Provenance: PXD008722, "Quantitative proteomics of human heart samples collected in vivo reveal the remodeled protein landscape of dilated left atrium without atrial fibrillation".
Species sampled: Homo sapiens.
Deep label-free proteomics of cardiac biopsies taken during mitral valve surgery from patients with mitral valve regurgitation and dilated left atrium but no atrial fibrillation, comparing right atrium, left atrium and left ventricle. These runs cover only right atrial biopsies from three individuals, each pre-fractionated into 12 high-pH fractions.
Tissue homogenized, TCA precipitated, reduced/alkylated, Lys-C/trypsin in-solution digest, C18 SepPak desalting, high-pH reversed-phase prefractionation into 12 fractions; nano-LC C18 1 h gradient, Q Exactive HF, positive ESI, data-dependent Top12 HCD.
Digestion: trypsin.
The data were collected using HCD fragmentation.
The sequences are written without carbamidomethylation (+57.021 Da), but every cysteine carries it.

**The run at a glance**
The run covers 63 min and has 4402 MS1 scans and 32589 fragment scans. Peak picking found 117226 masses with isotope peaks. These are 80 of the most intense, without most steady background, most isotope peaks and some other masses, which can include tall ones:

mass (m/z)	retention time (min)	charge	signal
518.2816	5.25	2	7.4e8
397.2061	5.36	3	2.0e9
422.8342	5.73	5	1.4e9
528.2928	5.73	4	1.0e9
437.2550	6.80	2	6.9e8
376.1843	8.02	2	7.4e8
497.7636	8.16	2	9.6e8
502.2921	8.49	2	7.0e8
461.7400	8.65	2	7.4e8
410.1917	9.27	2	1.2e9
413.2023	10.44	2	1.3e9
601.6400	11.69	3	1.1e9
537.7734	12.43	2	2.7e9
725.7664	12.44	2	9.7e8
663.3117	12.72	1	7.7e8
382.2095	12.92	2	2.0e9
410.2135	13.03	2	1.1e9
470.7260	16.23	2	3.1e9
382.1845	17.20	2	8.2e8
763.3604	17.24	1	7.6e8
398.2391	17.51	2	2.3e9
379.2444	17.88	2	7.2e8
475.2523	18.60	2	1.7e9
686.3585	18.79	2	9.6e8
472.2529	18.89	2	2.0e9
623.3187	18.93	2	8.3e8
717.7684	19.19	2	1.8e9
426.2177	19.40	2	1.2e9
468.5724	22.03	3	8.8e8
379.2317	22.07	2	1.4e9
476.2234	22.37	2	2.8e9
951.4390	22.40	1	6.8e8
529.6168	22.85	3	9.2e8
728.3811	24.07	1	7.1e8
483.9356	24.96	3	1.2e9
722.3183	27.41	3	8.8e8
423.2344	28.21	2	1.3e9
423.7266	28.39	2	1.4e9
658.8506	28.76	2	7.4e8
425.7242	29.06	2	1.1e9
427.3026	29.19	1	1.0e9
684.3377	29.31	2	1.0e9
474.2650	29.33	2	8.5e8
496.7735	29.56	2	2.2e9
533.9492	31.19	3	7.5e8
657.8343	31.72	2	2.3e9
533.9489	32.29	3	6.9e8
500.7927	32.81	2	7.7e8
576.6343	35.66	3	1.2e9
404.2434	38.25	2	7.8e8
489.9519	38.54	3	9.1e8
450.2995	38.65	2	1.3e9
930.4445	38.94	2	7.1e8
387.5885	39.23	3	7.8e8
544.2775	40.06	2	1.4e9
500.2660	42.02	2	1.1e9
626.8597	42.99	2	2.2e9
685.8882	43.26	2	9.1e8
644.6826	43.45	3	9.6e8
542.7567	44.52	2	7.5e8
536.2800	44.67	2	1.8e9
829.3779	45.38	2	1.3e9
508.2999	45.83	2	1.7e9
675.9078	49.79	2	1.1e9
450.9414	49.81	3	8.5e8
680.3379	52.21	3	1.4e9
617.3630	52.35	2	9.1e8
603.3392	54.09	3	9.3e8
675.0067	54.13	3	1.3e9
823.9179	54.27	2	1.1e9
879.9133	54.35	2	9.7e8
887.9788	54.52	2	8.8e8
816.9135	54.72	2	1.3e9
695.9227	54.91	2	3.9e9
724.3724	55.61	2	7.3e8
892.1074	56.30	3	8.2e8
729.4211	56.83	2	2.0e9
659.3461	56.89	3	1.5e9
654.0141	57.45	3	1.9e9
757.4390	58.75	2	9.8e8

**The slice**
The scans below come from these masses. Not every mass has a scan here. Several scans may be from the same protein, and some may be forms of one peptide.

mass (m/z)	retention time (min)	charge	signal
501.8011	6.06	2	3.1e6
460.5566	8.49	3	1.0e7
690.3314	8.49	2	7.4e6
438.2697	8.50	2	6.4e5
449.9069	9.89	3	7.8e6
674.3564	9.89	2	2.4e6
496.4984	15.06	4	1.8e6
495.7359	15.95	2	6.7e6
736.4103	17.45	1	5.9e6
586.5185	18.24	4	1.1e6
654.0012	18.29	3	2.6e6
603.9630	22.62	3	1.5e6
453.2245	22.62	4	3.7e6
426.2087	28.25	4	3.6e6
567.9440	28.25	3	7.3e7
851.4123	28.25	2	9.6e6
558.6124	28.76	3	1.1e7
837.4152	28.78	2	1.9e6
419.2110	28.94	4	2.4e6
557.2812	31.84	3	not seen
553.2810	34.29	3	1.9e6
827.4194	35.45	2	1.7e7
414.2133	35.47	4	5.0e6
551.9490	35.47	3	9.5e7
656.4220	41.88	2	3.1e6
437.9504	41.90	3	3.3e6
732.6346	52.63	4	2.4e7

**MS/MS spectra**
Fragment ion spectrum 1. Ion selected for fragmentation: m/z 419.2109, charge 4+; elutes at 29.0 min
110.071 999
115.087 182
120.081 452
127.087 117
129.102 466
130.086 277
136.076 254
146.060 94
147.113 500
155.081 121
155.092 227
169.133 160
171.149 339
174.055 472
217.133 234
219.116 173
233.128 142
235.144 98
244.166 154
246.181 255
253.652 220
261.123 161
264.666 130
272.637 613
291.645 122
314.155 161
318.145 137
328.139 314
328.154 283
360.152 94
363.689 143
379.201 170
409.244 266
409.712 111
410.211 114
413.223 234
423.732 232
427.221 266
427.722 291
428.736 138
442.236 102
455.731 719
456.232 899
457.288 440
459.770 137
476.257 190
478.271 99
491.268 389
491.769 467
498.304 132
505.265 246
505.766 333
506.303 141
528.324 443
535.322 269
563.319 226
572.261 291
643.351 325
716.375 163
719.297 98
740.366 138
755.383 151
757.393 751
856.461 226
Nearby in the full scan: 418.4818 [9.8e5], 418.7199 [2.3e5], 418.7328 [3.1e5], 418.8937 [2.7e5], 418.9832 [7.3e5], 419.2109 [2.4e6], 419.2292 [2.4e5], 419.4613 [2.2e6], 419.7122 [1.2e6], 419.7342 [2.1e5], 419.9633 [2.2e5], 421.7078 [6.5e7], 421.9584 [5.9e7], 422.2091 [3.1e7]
Rank 1: HW[Trp->Kynurenin]PFM[Oxidation]VVNDAGRPK, probability 85%; or other, probability 15%
Annotated peaks: Imm-H 110.071, Imm-F 120.081, y1-H2O 129.102, y1-NH3 130.086, y1 147.113, y2 244.166, y5(2+) 264.666, b2 328.139, b5(2+) 360.152, y7(2+) 379.201, y8(2+) 428.736, y4 457.288, y9(2+) 478.271, y5 528.324, b4 572.261, y6 643.351, b5 719.297, y7-NH3 740.366, y7 757.393, y8 856.461

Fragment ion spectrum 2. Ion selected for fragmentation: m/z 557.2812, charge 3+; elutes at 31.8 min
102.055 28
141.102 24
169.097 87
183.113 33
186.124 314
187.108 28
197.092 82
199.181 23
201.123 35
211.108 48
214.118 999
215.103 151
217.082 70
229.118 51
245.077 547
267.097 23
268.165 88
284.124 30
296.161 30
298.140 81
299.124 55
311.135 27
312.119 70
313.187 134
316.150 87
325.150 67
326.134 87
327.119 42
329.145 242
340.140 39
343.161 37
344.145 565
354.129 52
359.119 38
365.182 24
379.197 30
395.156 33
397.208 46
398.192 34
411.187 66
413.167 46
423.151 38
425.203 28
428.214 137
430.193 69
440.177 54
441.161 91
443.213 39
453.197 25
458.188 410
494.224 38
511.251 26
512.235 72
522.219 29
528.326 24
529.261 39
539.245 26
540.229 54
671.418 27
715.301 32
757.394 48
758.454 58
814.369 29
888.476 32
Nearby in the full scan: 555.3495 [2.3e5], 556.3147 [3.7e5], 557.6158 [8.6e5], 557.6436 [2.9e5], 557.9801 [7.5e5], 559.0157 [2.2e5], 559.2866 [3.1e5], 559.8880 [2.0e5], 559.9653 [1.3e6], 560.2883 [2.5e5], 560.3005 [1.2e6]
Rank 1: unknown

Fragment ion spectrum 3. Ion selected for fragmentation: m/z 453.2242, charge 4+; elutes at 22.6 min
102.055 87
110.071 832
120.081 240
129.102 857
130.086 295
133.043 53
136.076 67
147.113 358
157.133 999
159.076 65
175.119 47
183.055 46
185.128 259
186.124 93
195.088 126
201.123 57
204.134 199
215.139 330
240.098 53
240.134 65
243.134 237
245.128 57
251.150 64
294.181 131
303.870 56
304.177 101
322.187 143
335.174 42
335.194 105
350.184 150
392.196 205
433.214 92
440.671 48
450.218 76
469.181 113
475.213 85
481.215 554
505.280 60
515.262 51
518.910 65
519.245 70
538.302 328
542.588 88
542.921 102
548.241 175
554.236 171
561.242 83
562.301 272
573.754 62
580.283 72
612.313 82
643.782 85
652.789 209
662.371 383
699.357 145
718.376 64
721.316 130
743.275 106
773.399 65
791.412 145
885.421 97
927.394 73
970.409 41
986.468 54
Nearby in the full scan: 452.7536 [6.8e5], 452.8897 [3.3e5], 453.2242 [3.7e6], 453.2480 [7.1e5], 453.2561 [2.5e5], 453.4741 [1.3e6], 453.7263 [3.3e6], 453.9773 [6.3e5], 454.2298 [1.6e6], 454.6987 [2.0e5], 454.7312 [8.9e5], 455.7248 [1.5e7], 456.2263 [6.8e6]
Rank 1: ALALHGTCTGEHGIGMGK, probability 99%
Annotated peaks: Imm-E 102.055, Imm-H 110.071, y1-H2O 129.102, y1-NH3 130.086, Imm-C(cam) 133.043, y1 147.113, a2 157.133, GT internal 159.076, b2 185.128, y2-H2O 186.124, HG internal 195.088, y2 204.134, LH internal 251.150, ALH internal 322.187, y3 335.174, y7(2+) 350.184, y4 392.196, y14(3+) 481.215, y5 505.280, y15(3+) 518.910, y15(3+) 13C 519.245, y16(3+) 542.588, y16(3+) 13C 542.921, y6 562.301, y11(2+) 573.754, y17(3+) 580.283, y13-H2O(2+) 643.782, y13(2+) 652.789, y7 699.357, y14(2+) 721.316, y9 885.421, y10 986.468

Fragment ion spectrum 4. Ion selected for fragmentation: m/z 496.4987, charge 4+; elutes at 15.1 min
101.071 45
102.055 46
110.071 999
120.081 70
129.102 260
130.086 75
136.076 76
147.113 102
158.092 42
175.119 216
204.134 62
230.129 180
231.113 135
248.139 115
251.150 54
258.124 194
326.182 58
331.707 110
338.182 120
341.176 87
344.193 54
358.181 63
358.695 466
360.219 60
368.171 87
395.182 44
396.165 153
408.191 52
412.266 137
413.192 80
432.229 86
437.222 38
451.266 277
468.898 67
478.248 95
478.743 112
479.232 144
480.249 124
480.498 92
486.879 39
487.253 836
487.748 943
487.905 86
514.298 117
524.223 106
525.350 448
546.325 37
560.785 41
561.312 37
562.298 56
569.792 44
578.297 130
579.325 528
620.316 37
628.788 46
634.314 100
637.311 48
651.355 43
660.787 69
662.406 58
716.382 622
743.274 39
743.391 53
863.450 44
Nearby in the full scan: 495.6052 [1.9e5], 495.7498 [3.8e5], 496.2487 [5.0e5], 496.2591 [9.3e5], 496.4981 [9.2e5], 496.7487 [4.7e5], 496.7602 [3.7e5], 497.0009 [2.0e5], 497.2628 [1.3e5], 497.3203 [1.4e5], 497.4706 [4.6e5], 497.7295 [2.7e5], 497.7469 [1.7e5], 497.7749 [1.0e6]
Rank 1: RALALHGTCTGEHGIGM[Oxidation]GK with an M+1 precursor, probability 99%
Annotated peaks: Imm-E 102.055, Imm-H 110.071, y1-H2O 129.102, y1-NH3 130.086, y1 147.113, y2 204.134, y7-CH4SO(2+) 326.182, b6(2+) 331.707, y4-CH4SO 344.193, y7(2+) 358.181, b7(2+) 360.219, y4 408.191, b4 412.266, b13(3+) 468.898, prec-CH4SO(4+) 480.249, prec-CH4SO(4+) 13C 480.498, b14(3+) 487.905, y6-CH4SO 514.298, b5 525.350, b11-H2O(2+) 560.785, b11(2+) 569.792, y6 578.297, y13-CH4SO(2+) 628.788, b12(2+) 634.314, y7-CH4SO 651.355, y13(2+) 660.787, b6 662.406

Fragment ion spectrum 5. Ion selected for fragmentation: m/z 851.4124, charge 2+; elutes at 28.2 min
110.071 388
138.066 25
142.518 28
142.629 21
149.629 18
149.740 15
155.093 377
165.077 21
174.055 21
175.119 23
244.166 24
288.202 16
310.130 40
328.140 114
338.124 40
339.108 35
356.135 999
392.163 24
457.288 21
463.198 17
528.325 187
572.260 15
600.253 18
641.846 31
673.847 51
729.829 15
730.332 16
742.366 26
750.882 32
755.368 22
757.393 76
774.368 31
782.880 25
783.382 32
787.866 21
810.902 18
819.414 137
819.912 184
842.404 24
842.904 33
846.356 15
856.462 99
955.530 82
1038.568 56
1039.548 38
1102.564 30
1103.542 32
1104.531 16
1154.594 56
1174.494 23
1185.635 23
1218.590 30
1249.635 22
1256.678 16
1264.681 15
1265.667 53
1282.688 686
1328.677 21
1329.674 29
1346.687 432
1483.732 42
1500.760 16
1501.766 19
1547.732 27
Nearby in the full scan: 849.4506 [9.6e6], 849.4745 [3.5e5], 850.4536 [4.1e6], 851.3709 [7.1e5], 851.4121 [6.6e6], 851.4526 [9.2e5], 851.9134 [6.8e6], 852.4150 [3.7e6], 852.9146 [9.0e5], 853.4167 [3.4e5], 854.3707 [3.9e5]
Compared with scan 1, the neutral mass is about 28.00 Da heavier. Shared peaks include that scan's y2, y4, y5, y7 and y8. Moved by the same mass: that scan's b2 to 356.135, b4 to 600.253.
Rank 1: HW[Dioxidation]PFM[Oxidation]VVNDAGRPK, probability 90%
Annotated peaks: Imm-H 110.071, y2 244.166, a2 328.140, b2-H2O 338.124, b2 356.135, PFM[Oxidation] internal 392.163, y4 457.288, W[Dioxidation]PF internal 463.198, y5 528.325, a4 572.260, b4 600.253, y12-CH4SO(2+) 641.846, y12(2+) 673.847, b12(2+) 729.829, b12(2+) 13C 730.332, y13-CH4SO(2+) 750.882, y7 757.393, y13-NH3(2+) 774.368, y13(2+) 782.880, y13(2+) 13C 783.382, prec-CH4SO(2+) 819.414, prec-CH4SO(2+) 13C 819.912, prec-H2O(2+) 842.404, prec-NH3(2+) 842.904, b6 846.356, y8 856.462, y9 955.530, y10-CH4SO 1038.568, y10 1102.564, b9 1174.494, y11-CH4SO 1185.635, y11 1249.635, y12-CH4SO 1282.688, y12-H2O 1328.677, y12-H2O 13C 1329.674, y12 1346.687, y13-CH4SO 1500.760, y13-CH4SO 13C 1501.766, y13-NH3 1547.732

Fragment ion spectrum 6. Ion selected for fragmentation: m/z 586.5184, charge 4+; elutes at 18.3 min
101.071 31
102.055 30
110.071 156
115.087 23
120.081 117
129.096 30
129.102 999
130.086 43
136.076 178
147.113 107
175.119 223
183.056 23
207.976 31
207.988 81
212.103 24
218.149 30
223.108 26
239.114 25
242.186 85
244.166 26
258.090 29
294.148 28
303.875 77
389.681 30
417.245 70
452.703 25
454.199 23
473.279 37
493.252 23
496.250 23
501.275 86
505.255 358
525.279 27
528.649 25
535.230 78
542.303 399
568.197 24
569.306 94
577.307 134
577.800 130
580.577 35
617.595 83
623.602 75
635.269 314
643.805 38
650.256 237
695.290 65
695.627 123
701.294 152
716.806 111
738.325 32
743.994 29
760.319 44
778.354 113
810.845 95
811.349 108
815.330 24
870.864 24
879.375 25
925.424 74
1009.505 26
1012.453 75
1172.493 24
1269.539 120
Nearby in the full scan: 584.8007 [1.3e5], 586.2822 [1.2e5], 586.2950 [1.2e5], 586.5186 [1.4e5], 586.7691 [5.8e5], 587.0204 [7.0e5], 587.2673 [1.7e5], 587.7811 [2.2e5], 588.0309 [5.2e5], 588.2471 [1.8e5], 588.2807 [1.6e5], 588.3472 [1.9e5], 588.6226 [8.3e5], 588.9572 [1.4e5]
Rank 1: LKTDQHTSYPCSFKDCAER, probability 99%
Annotated peaks: Imm-Q 101.071, Imm-E 102.055, Imm-H 110.071, Imm-F 120.081, Imm-Y 136.076, y1 175.119, b2 242.186, y6(2+) 389.681, y4 535.230, y10(2+) 635.269, y5 650.256, y17(3+) 701.294, y11(2+) 716.806, y18(3+) 743.994, y12(2+) 760.319, y6 778.354, y13(2+) 810.845, y13(2+) 13C 811.349, y14-NH3(2+) 870.864, y14(2+) 879.375, y7 925.424, y8 1012.453, y9 1172.493, y10 1269.539

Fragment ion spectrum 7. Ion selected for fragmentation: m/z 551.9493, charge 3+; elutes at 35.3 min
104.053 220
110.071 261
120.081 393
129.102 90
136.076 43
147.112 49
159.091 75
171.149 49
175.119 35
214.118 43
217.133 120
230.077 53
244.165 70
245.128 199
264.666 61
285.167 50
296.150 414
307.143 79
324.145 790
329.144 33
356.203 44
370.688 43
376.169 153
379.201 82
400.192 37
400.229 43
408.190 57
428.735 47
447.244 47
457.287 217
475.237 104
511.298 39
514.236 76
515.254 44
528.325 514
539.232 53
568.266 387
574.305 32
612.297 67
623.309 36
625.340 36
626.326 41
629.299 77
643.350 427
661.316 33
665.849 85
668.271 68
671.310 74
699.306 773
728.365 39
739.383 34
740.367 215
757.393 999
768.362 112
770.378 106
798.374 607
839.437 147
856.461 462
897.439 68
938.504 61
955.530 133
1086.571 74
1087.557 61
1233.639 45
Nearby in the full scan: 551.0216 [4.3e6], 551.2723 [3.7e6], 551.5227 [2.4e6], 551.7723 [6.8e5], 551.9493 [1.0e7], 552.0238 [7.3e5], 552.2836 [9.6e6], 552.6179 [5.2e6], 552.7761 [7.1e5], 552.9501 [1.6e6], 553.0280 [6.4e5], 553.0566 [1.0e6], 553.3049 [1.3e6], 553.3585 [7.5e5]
Against scan 1, the neutral mass is about 19.99 Da lighter. The peaks in common include that scan's y4, y5, y5(2+), y6, y7, y7(2+), y8 and y8(2+). Shifted by that mass: that scan's b5 to 699.306.
Rank 1: HWPFMVVNDAGRPK, probability 99%
Annotated peaks: Imm-M 104.053, Imm-H 110.071, Imm-F 120.081, y1-H2O 129.102, y1 147.112, Imm-W 159.091, VN internal 214.118, PF-CO internal 217.133, ND internal 230.077, y2 244.165, PF internal 245.128, y5(2+) 264.666, AGR internal 285.167, a2 296.150, b2 324.145, VND internal 329.144, y7-NH3(2+) 370.688, PFM internal 376.169, y7(2+) 379.201, DAGR internal 400.192, y8(2+) 428.735, y4 457.287, PFMV internal 475.237, y5-NH3 511.298, y5 528.325, b4 568.266, PFMVV internal 574.305, y6-H2O 625.340, y6-NH3 626.326, y6 643.350, y12(2+) 665.849, a5 671.310, b5 699.306, y7-H2O 739.383, y7-NH3 740.367, y7 757.393, a6 770.378, b6 798.374, y8-NH3 839.437, y8 856.461, b7 897.439, y9-NH3 938.504, y9 955.530, y10 1086.571, y11 1233.639

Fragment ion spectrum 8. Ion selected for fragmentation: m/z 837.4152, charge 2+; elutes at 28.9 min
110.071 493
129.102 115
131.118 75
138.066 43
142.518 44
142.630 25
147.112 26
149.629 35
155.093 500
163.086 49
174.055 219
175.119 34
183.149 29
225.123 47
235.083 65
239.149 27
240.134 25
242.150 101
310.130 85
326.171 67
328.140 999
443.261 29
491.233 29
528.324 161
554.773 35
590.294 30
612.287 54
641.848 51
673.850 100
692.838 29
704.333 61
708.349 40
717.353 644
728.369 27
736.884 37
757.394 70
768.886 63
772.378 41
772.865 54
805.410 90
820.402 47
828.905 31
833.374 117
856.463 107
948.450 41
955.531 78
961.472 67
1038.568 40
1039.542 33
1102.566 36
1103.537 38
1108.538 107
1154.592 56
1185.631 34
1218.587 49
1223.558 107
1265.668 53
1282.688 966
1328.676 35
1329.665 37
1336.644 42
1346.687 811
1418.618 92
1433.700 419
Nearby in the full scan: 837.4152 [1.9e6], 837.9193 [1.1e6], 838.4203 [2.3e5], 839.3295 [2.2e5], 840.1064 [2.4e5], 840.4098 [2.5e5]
The same neutral mass as scan 1, at another charge and at about the same time. Recurring here: scan 1's b2, y1, y5, y7 and y8.
Rank 1: HW[Trp->Kynurenin]PFM[Oxidation]VVNDAGRPK, probability 90%
Annotated peaks: Imm-H 110.071, y1-H2O 129.102, y1 147.112, b2-H2O 310.130, b2 328.140, PFM[Oxidation]V internal 491.233, y5 528.324, y12-CH4SO(2+) 641.848, y12(2+) 673.850, y13-CH4SO(2+) 736.884, y7 757.394, y13(2+) 768.886, prec-CH4SO(2+) 805.410, prec-NH3(2+) 828.905, y8 856.463, y9 955.531, y10-CH4SO 1038.568, y10 1102.566, y11-CH4SO 1185.631, y12-CH4SO 1282.688, y12-H2O 1328.676, y12-NH3 1329.665, y12 1346.687

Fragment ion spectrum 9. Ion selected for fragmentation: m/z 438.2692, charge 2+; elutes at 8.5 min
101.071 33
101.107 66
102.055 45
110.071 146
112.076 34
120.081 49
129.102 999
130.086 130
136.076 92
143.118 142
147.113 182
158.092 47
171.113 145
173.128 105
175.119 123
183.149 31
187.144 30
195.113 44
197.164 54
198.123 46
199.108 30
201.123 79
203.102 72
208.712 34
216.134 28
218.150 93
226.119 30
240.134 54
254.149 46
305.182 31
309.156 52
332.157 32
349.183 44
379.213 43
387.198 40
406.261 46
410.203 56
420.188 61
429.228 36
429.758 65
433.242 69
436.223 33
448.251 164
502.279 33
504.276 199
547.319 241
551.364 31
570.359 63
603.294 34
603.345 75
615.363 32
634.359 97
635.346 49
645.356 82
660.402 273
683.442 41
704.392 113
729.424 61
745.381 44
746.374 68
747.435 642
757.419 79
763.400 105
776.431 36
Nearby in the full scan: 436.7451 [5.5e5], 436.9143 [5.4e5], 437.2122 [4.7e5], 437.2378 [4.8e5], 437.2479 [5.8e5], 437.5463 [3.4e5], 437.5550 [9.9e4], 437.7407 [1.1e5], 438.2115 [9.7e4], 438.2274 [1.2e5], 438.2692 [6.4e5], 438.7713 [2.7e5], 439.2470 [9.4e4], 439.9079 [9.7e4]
Rank 1: KSLVVSSR, probability 99%
Annotated peaks: a1 101.107, y1-NH3 158.092, y1 175.119, b2-H2O 198.123, b2-NH3 199.108, b2 216.134, y3-NH3 332.157, y3 349.183, prec-NH3(2+) 429.758, y4 448.251, y5 547.319, y6 660.402, y7-H2O 729.424, y7 747.435
Likely co-fragmented peptide: VATVAGSAAK (2+), giving y1 147.113, b2 171.113, y2 218.150, y5 433.242, y6 504.276, y7 603.345, y8 704.392

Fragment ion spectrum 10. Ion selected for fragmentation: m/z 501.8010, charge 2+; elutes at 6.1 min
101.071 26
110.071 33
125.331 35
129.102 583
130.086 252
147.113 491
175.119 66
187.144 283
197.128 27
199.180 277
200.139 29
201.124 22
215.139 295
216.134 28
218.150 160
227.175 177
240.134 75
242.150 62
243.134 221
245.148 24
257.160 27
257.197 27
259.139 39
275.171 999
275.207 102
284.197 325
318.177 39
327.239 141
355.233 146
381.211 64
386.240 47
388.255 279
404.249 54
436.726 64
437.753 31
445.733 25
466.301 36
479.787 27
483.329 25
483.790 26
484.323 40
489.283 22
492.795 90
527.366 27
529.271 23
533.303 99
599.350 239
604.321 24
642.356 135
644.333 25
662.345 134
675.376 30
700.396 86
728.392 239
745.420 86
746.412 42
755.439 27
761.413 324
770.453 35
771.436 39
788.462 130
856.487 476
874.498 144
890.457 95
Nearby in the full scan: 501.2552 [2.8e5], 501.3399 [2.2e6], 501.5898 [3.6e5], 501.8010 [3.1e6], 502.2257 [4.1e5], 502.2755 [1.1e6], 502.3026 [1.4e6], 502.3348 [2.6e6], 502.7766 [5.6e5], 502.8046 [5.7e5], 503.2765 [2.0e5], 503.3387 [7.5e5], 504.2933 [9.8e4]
Rank 1: TLLRDEKK, probability 99%
Annotated peaks: y1-H2O 129.102, y1-NH3 130.086, y1 147.113, a2 187.144, b2-H2O 197.128, b2 215.139, y2-H2O 257.197, y2 275.207, y3-H2O 386.240, y3 404.249, b4 484.323, prec-H2O(2+) 492.795, RDEK internal 529.271, b5 599.350, y5 675.376, a6 700.396, b6 728.392, y6-H2O 770.453, y6-NH3 771.436, y6 788.462, b7 856.487

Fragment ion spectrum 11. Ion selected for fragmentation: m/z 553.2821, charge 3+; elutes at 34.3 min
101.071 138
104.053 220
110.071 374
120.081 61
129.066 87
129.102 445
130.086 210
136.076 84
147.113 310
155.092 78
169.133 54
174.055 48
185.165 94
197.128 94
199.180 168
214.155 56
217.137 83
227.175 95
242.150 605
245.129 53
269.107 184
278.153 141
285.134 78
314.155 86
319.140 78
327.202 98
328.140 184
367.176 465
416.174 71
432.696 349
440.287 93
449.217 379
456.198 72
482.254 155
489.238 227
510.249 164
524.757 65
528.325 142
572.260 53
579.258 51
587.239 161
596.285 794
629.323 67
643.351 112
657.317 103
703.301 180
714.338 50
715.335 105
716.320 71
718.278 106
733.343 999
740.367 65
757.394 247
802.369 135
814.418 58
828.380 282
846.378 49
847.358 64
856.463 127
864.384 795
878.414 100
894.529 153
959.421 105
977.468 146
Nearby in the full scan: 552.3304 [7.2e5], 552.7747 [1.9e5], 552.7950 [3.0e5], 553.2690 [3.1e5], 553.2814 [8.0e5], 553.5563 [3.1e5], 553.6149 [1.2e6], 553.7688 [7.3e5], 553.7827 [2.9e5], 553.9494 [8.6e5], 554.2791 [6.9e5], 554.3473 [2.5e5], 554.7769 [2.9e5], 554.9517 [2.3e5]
Against scan 7, the neutral mass is about 4.00 Da heavier. Shared peaks include scan 7's y1, y5, y6, y7 and y8. Shifted by that mass: scan 7's b2 to 328.140, b4 to 572.260, b5 to 703.301, b6 to 802.369.
Rank 1: HW[Trp->Kynurenin]PFMVVNDAGRPK, probability 90%
Annotated peaks: Imm-M 104.053, Imm-H 110.071, Imm-F 120.081, y1-H2O 129.102, y1-NH3 130.086, y1 147.113, b2 328.140, y5 528.325, b4 572.260, y6 643.351, b5 703.301, y7-NH3 740.367, y7 757.394, b6 802.369, y8 856.463

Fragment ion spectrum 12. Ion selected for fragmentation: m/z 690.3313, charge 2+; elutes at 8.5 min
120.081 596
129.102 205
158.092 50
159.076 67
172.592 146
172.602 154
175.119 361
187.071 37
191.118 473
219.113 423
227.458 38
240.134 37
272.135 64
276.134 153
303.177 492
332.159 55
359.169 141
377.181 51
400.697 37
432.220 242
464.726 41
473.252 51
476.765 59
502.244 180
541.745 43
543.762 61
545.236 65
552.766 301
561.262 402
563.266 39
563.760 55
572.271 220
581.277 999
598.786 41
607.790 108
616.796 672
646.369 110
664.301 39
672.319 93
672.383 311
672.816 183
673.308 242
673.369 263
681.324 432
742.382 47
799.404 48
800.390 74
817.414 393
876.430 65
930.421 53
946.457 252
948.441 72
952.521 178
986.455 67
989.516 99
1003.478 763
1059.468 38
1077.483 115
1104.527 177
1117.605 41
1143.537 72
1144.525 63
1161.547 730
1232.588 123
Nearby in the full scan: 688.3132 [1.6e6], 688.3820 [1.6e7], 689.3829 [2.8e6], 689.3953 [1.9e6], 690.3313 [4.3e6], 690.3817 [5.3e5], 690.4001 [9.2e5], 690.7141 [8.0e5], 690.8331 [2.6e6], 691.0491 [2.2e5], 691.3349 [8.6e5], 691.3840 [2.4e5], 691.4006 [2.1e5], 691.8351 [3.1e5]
Rank 1: FAGTGEQKEEQR, probability 99%
Annotated peaks: Imm-F 120.081, y1-NH3 158.092, GT internal 159.076, y1 175.119, GE internal 187.071, a2 191.118, b2 219.113, b3 276.134, y2 303.177, b4-H2O 359.169, b4 377.181, y6-NH3(2+) 400.697, y3 432.220, y7-H2O(2+) 464.726, y8(2+) 502.244, y9-H2O(2+) 543.762, b6-H2O 545.236, y9(2+) 552.766, y4 561.262, y10-H2O(2+) 572.271, y10(2+) 581.277, y11-H2O(2+) 607.790, y11(2+) 616.796, prec-H2O(2+) 681.324, y6-H2O 799.404, y6-NH3 800.390, y6 817.414, y7 946.457, b9 948.441, y8-NH3 986.455, y8 1003.478, b10-H2O 1059.468, b10 1077.483, y9 1104.527, y10-H2O 1143.537, y10-NH3 1144.525, y10 1161.547, y11 1232.588

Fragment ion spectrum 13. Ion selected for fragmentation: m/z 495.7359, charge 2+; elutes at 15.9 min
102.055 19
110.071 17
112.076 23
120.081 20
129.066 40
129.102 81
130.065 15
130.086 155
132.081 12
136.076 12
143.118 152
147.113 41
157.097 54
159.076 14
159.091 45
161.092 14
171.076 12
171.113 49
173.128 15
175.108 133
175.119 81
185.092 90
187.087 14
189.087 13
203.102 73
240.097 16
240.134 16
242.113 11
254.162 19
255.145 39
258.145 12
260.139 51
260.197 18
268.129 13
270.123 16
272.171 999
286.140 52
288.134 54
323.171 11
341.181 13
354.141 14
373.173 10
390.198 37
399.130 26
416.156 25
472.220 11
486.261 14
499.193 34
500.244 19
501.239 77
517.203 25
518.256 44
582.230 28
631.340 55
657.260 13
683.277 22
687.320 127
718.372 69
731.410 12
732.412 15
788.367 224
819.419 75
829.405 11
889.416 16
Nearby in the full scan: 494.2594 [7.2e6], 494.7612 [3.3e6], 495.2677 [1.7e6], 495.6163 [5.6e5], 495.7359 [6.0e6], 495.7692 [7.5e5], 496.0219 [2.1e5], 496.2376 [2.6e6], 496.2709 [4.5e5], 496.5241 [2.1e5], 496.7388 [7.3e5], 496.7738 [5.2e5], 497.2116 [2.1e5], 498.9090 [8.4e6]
Rank 1: TTTWNDPR, probability 99%
Annotated peaks: Imm-W 159.091, a2 175.108, y1 175.119, b2-H2O 185.092, b2 203.102, y2-H2O 254.162, y2-NH3 255.145, TW-CO internal 260.139, TW-H2O internal 270.123, y2 272.171, b3-H2O 286.140, TW internal 288.134, WND internal 416.156, b4-H2O 472.220, y4 501.239, TWND internal 517.203, y5 687.320, y6 788.367, y7 889.416

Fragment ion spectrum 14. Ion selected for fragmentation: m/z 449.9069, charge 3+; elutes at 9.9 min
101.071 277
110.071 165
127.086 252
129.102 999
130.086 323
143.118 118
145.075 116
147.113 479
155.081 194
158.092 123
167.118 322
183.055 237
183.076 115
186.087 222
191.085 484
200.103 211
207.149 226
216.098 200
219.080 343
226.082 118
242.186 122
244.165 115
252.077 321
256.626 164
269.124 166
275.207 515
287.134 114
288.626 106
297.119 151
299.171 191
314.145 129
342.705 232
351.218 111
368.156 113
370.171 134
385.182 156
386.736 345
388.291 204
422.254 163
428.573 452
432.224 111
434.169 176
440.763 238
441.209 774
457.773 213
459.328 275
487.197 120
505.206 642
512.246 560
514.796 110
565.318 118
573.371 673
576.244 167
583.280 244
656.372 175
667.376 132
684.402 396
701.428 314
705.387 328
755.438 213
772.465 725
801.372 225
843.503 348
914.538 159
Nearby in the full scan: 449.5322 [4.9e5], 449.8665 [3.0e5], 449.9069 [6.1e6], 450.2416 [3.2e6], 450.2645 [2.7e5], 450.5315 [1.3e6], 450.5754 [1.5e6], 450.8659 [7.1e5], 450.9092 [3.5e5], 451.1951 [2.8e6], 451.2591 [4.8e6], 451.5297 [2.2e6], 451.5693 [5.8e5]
Rank 1: M[Oxidation]ATNAAAQNAIKK, probability 99%
Annotated peaks: Imm-Q 101.071, y1-H2O 129.102, y1-NH3 130.086, y1 147.113, b2-CH4SO 155.081, NA-CO internal 158.092, NA internal 186.087, a2 191.085, AQ internal 200.103, TN internal 216.098, b2 219.080, IK internal 242.186, ATN-H2O internal 269.124, y2 275.207, ATN internal 287.134, NAI internal 299.171, AQN internal 314.145, y6-NH3(2+) 342.705, y6(2+) 351.218, b4-CH4SO 370.171, AAQN internal 385.182, y7(2+) 386.736, y3 388.291, y8(2+) 422.254, prec-CH4SO(3+) 428.573, b4 434.169, b5-CH4SO 441.209, y9(2+) 457.773, y4 459.328, b5-H2O 487.197, b5 505.206, b6-CH4SO 512.246, y10(2+) 514.796, y11(2+) 565.318, y5 573.371, b6 576.244, b7-CH4SO 583.280, y6-NH3 684.402, y6 701.428, y7-NH3 755.438, y7 772.465, y8 843.503, y9 914.538

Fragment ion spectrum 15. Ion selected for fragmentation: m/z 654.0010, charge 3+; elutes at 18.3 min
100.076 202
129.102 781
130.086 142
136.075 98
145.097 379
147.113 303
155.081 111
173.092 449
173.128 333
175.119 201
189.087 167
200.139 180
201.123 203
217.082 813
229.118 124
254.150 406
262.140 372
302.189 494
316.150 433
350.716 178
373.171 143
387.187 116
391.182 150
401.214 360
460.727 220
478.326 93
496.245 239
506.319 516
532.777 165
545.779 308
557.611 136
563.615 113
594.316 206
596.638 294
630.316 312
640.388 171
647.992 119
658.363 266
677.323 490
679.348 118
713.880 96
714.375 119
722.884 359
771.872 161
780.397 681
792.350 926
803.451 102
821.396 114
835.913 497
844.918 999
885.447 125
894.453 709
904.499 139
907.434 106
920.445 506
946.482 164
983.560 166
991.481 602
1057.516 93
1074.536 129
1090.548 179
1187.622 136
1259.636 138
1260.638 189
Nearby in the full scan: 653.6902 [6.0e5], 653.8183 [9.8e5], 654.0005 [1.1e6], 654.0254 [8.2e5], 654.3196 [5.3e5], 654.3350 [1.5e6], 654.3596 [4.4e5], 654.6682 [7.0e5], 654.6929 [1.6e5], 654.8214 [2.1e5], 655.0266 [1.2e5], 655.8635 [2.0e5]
Rank 1: ATVEDEKLQGK[Dimethyl]INDEDK, probability 80%; or other, probability 20%
Annotated peaks: y1-H2O 129.102, y1-NH3 130.086, a2 145.097, y1 147.113, b2-H2O 155.081, b2 173.092, TV-CO internal 173.128, TV internal 201.123, VE internal 229.118, b3-H2O 254.150, y2 262.140, y3-H2O 373.171, b7(2+) 387.187, y3 391.182, y14(3+) 563.615, y10(2+) 594.316, y15(3+) 596.638, y16(3+) 630.316, prec-H2O(3+) 647.992, y11(2+) 658.363, y12-H2O(2+) 713.880, y12-NH3(2+) 714.375, y12(2+) 722.884, y13(2+) 780.397, y14-H2O(2+) 835.913, y14(2+) 844.918, y15-H2O(2+) 885.447, y15(2+) 894.453, b16(2+) 907.434, y8 946.482, y9-NH3 1057.516, y9 1074.536, y10 1187.622

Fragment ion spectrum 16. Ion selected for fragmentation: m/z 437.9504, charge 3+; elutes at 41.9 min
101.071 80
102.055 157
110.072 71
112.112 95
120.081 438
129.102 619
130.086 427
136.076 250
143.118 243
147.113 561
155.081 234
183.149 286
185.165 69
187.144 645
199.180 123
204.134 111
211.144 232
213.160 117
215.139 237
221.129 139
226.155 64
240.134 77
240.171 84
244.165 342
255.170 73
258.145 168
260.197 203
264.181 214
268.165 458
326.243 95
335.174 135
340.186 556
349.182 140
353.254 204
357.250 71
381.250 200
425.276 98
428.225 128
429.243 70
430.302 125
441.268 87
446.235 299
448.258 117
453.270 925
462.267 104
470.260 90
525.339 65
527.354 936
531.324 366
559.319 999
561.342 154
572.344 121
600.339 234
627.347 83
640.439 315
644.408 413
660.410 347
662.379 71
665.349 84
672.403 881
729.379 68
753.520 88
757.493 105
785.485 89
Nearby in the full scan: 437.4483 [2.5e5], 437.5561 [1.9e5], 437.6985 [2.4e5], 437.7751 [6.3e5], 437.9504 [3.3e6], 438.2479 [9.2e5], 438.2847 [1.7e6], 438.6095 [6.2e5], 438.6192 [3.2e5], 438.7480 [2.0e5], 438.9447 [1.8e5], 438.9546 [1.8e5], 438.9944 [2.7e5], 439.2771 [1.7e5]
Rank 1: RTTSLILPGIIK, probability 99%
Annotated peaks: y1-H2O 129.102, y1-NH3 130.086, y1 147.113, y3(2+) 187.144, y2 260.197, y5(2+) 264.181, LPG internal 268.165, ILPG internal 381.250, b4-H2O 428.225, y4 430.302, b4 446.235, y5 527.354, a5 531.324, b5 559.319, y6 640.439, a6 644.408, b6 672.403, y7 753.520, a7 757.493, b7 785.485
Likely co-fragmented peptide: TLVLLMGK (2+), giving y2 204.134, b2 215.139, y3 335.174, y4 448.258, y5 561.342, y6 660.410

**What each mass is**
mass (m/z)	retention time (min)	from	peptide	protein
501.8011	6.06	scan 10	TLLRDEKK	TLN1
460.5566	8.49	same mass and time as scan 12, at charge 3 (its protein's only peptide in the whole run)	FAGTGEQKEEQR	TATDN3 (rests on one peptide)
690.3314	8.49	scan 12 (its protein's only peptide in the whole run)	FAGTGEQKEEQR	TATDN3 (rests on one peptide)
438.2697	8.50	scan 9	KSLVVSSR	COQ10A
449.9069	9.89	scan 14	M[Oxidation]ATNAAAQNAIKK	TLN1
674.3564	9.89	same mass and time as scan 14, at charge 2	M[Oxidation]ATNAAAQNAIKK	TLN1
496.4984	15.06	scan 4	RALALHGTCTGEHGIGM[Oxidation]GK with an M+1 precursor	LDHD
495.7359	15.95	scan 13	TTTWNDPR	BAG3
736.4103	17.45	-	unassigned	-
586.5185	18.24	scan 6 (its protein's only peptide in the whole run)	LKTDQHTSYPCSFKDCAER	ZFAND1 (rests on one peptide)
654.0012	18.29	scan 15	ATVEDEKLQGK[Dimethyl]INDEDK (uncertain)	HSPA8, if the peptide is right
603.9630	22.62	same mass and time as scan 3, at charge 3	ALALHGTCTGEHGIGMGK	LDHD
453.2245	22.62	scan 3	ALALHGTCTGEHGIGMGK	LDHD
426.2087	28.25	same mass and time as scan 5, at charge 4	HW[Dioxidation]PFM[Oxidation]VVNDAGRPK	HSPA8
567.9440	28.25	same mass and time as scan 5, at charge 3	HW[Dioxidation]PFM[Oxidation]VVNDAGRPK	HSPA8
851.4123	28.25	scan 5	HW[Dioxidation]PFM[Oxidation]VVNDAGRPK	HSPA8
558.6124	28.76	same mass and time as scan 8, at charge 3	HW[Trp->Kynurenin]PFM[Oxidation]VVNDAGRPK	HSPA8
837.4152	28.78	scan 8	HW[Trp->Kynurenin]PFM[Oxidation]VVNDAGRPK	HSPA8
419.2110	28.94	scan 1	HW[Trp->Kynurenin]PFM[Oxidation]VVNDAGRPK	HSPA8
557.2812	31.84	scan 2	unassigned	-
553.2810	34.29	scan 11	HW[Trp->Kynurenin]PFMVVNDAGRPK	HSPA8
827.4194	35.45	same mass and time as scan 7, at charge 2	HWPFMVVNDAGRPK	HSPA8
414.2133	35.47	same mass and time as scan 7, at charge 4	HWPFMVVNDAGRPK	HSPA8
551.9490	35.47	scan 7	HWPFMVVNDAGRPK	HSPA8
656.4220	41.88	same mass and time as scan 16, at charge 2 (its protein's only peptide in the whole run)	RTTSLILPGIIK	GUCY1A1 (rests on one peptide)
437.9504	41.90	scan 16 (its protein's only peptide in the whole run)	RTTSLILPGIIK	GUCY1A1 (rests on one peptide)
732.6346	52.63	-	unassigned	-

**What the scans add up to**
- Scans 3 and 4: 2 peptides of Probable D-lactate dehydrogenase, mitochondrial (LDHD, Q86WU2). These scans cover residues 454-472 of its 507 residues.
- Scans 10 and 14: 2 peptides of Talin-1 (TLN1, Q9Y490). These scans cover residues 150-157 and 899-911 of its 2541 residues.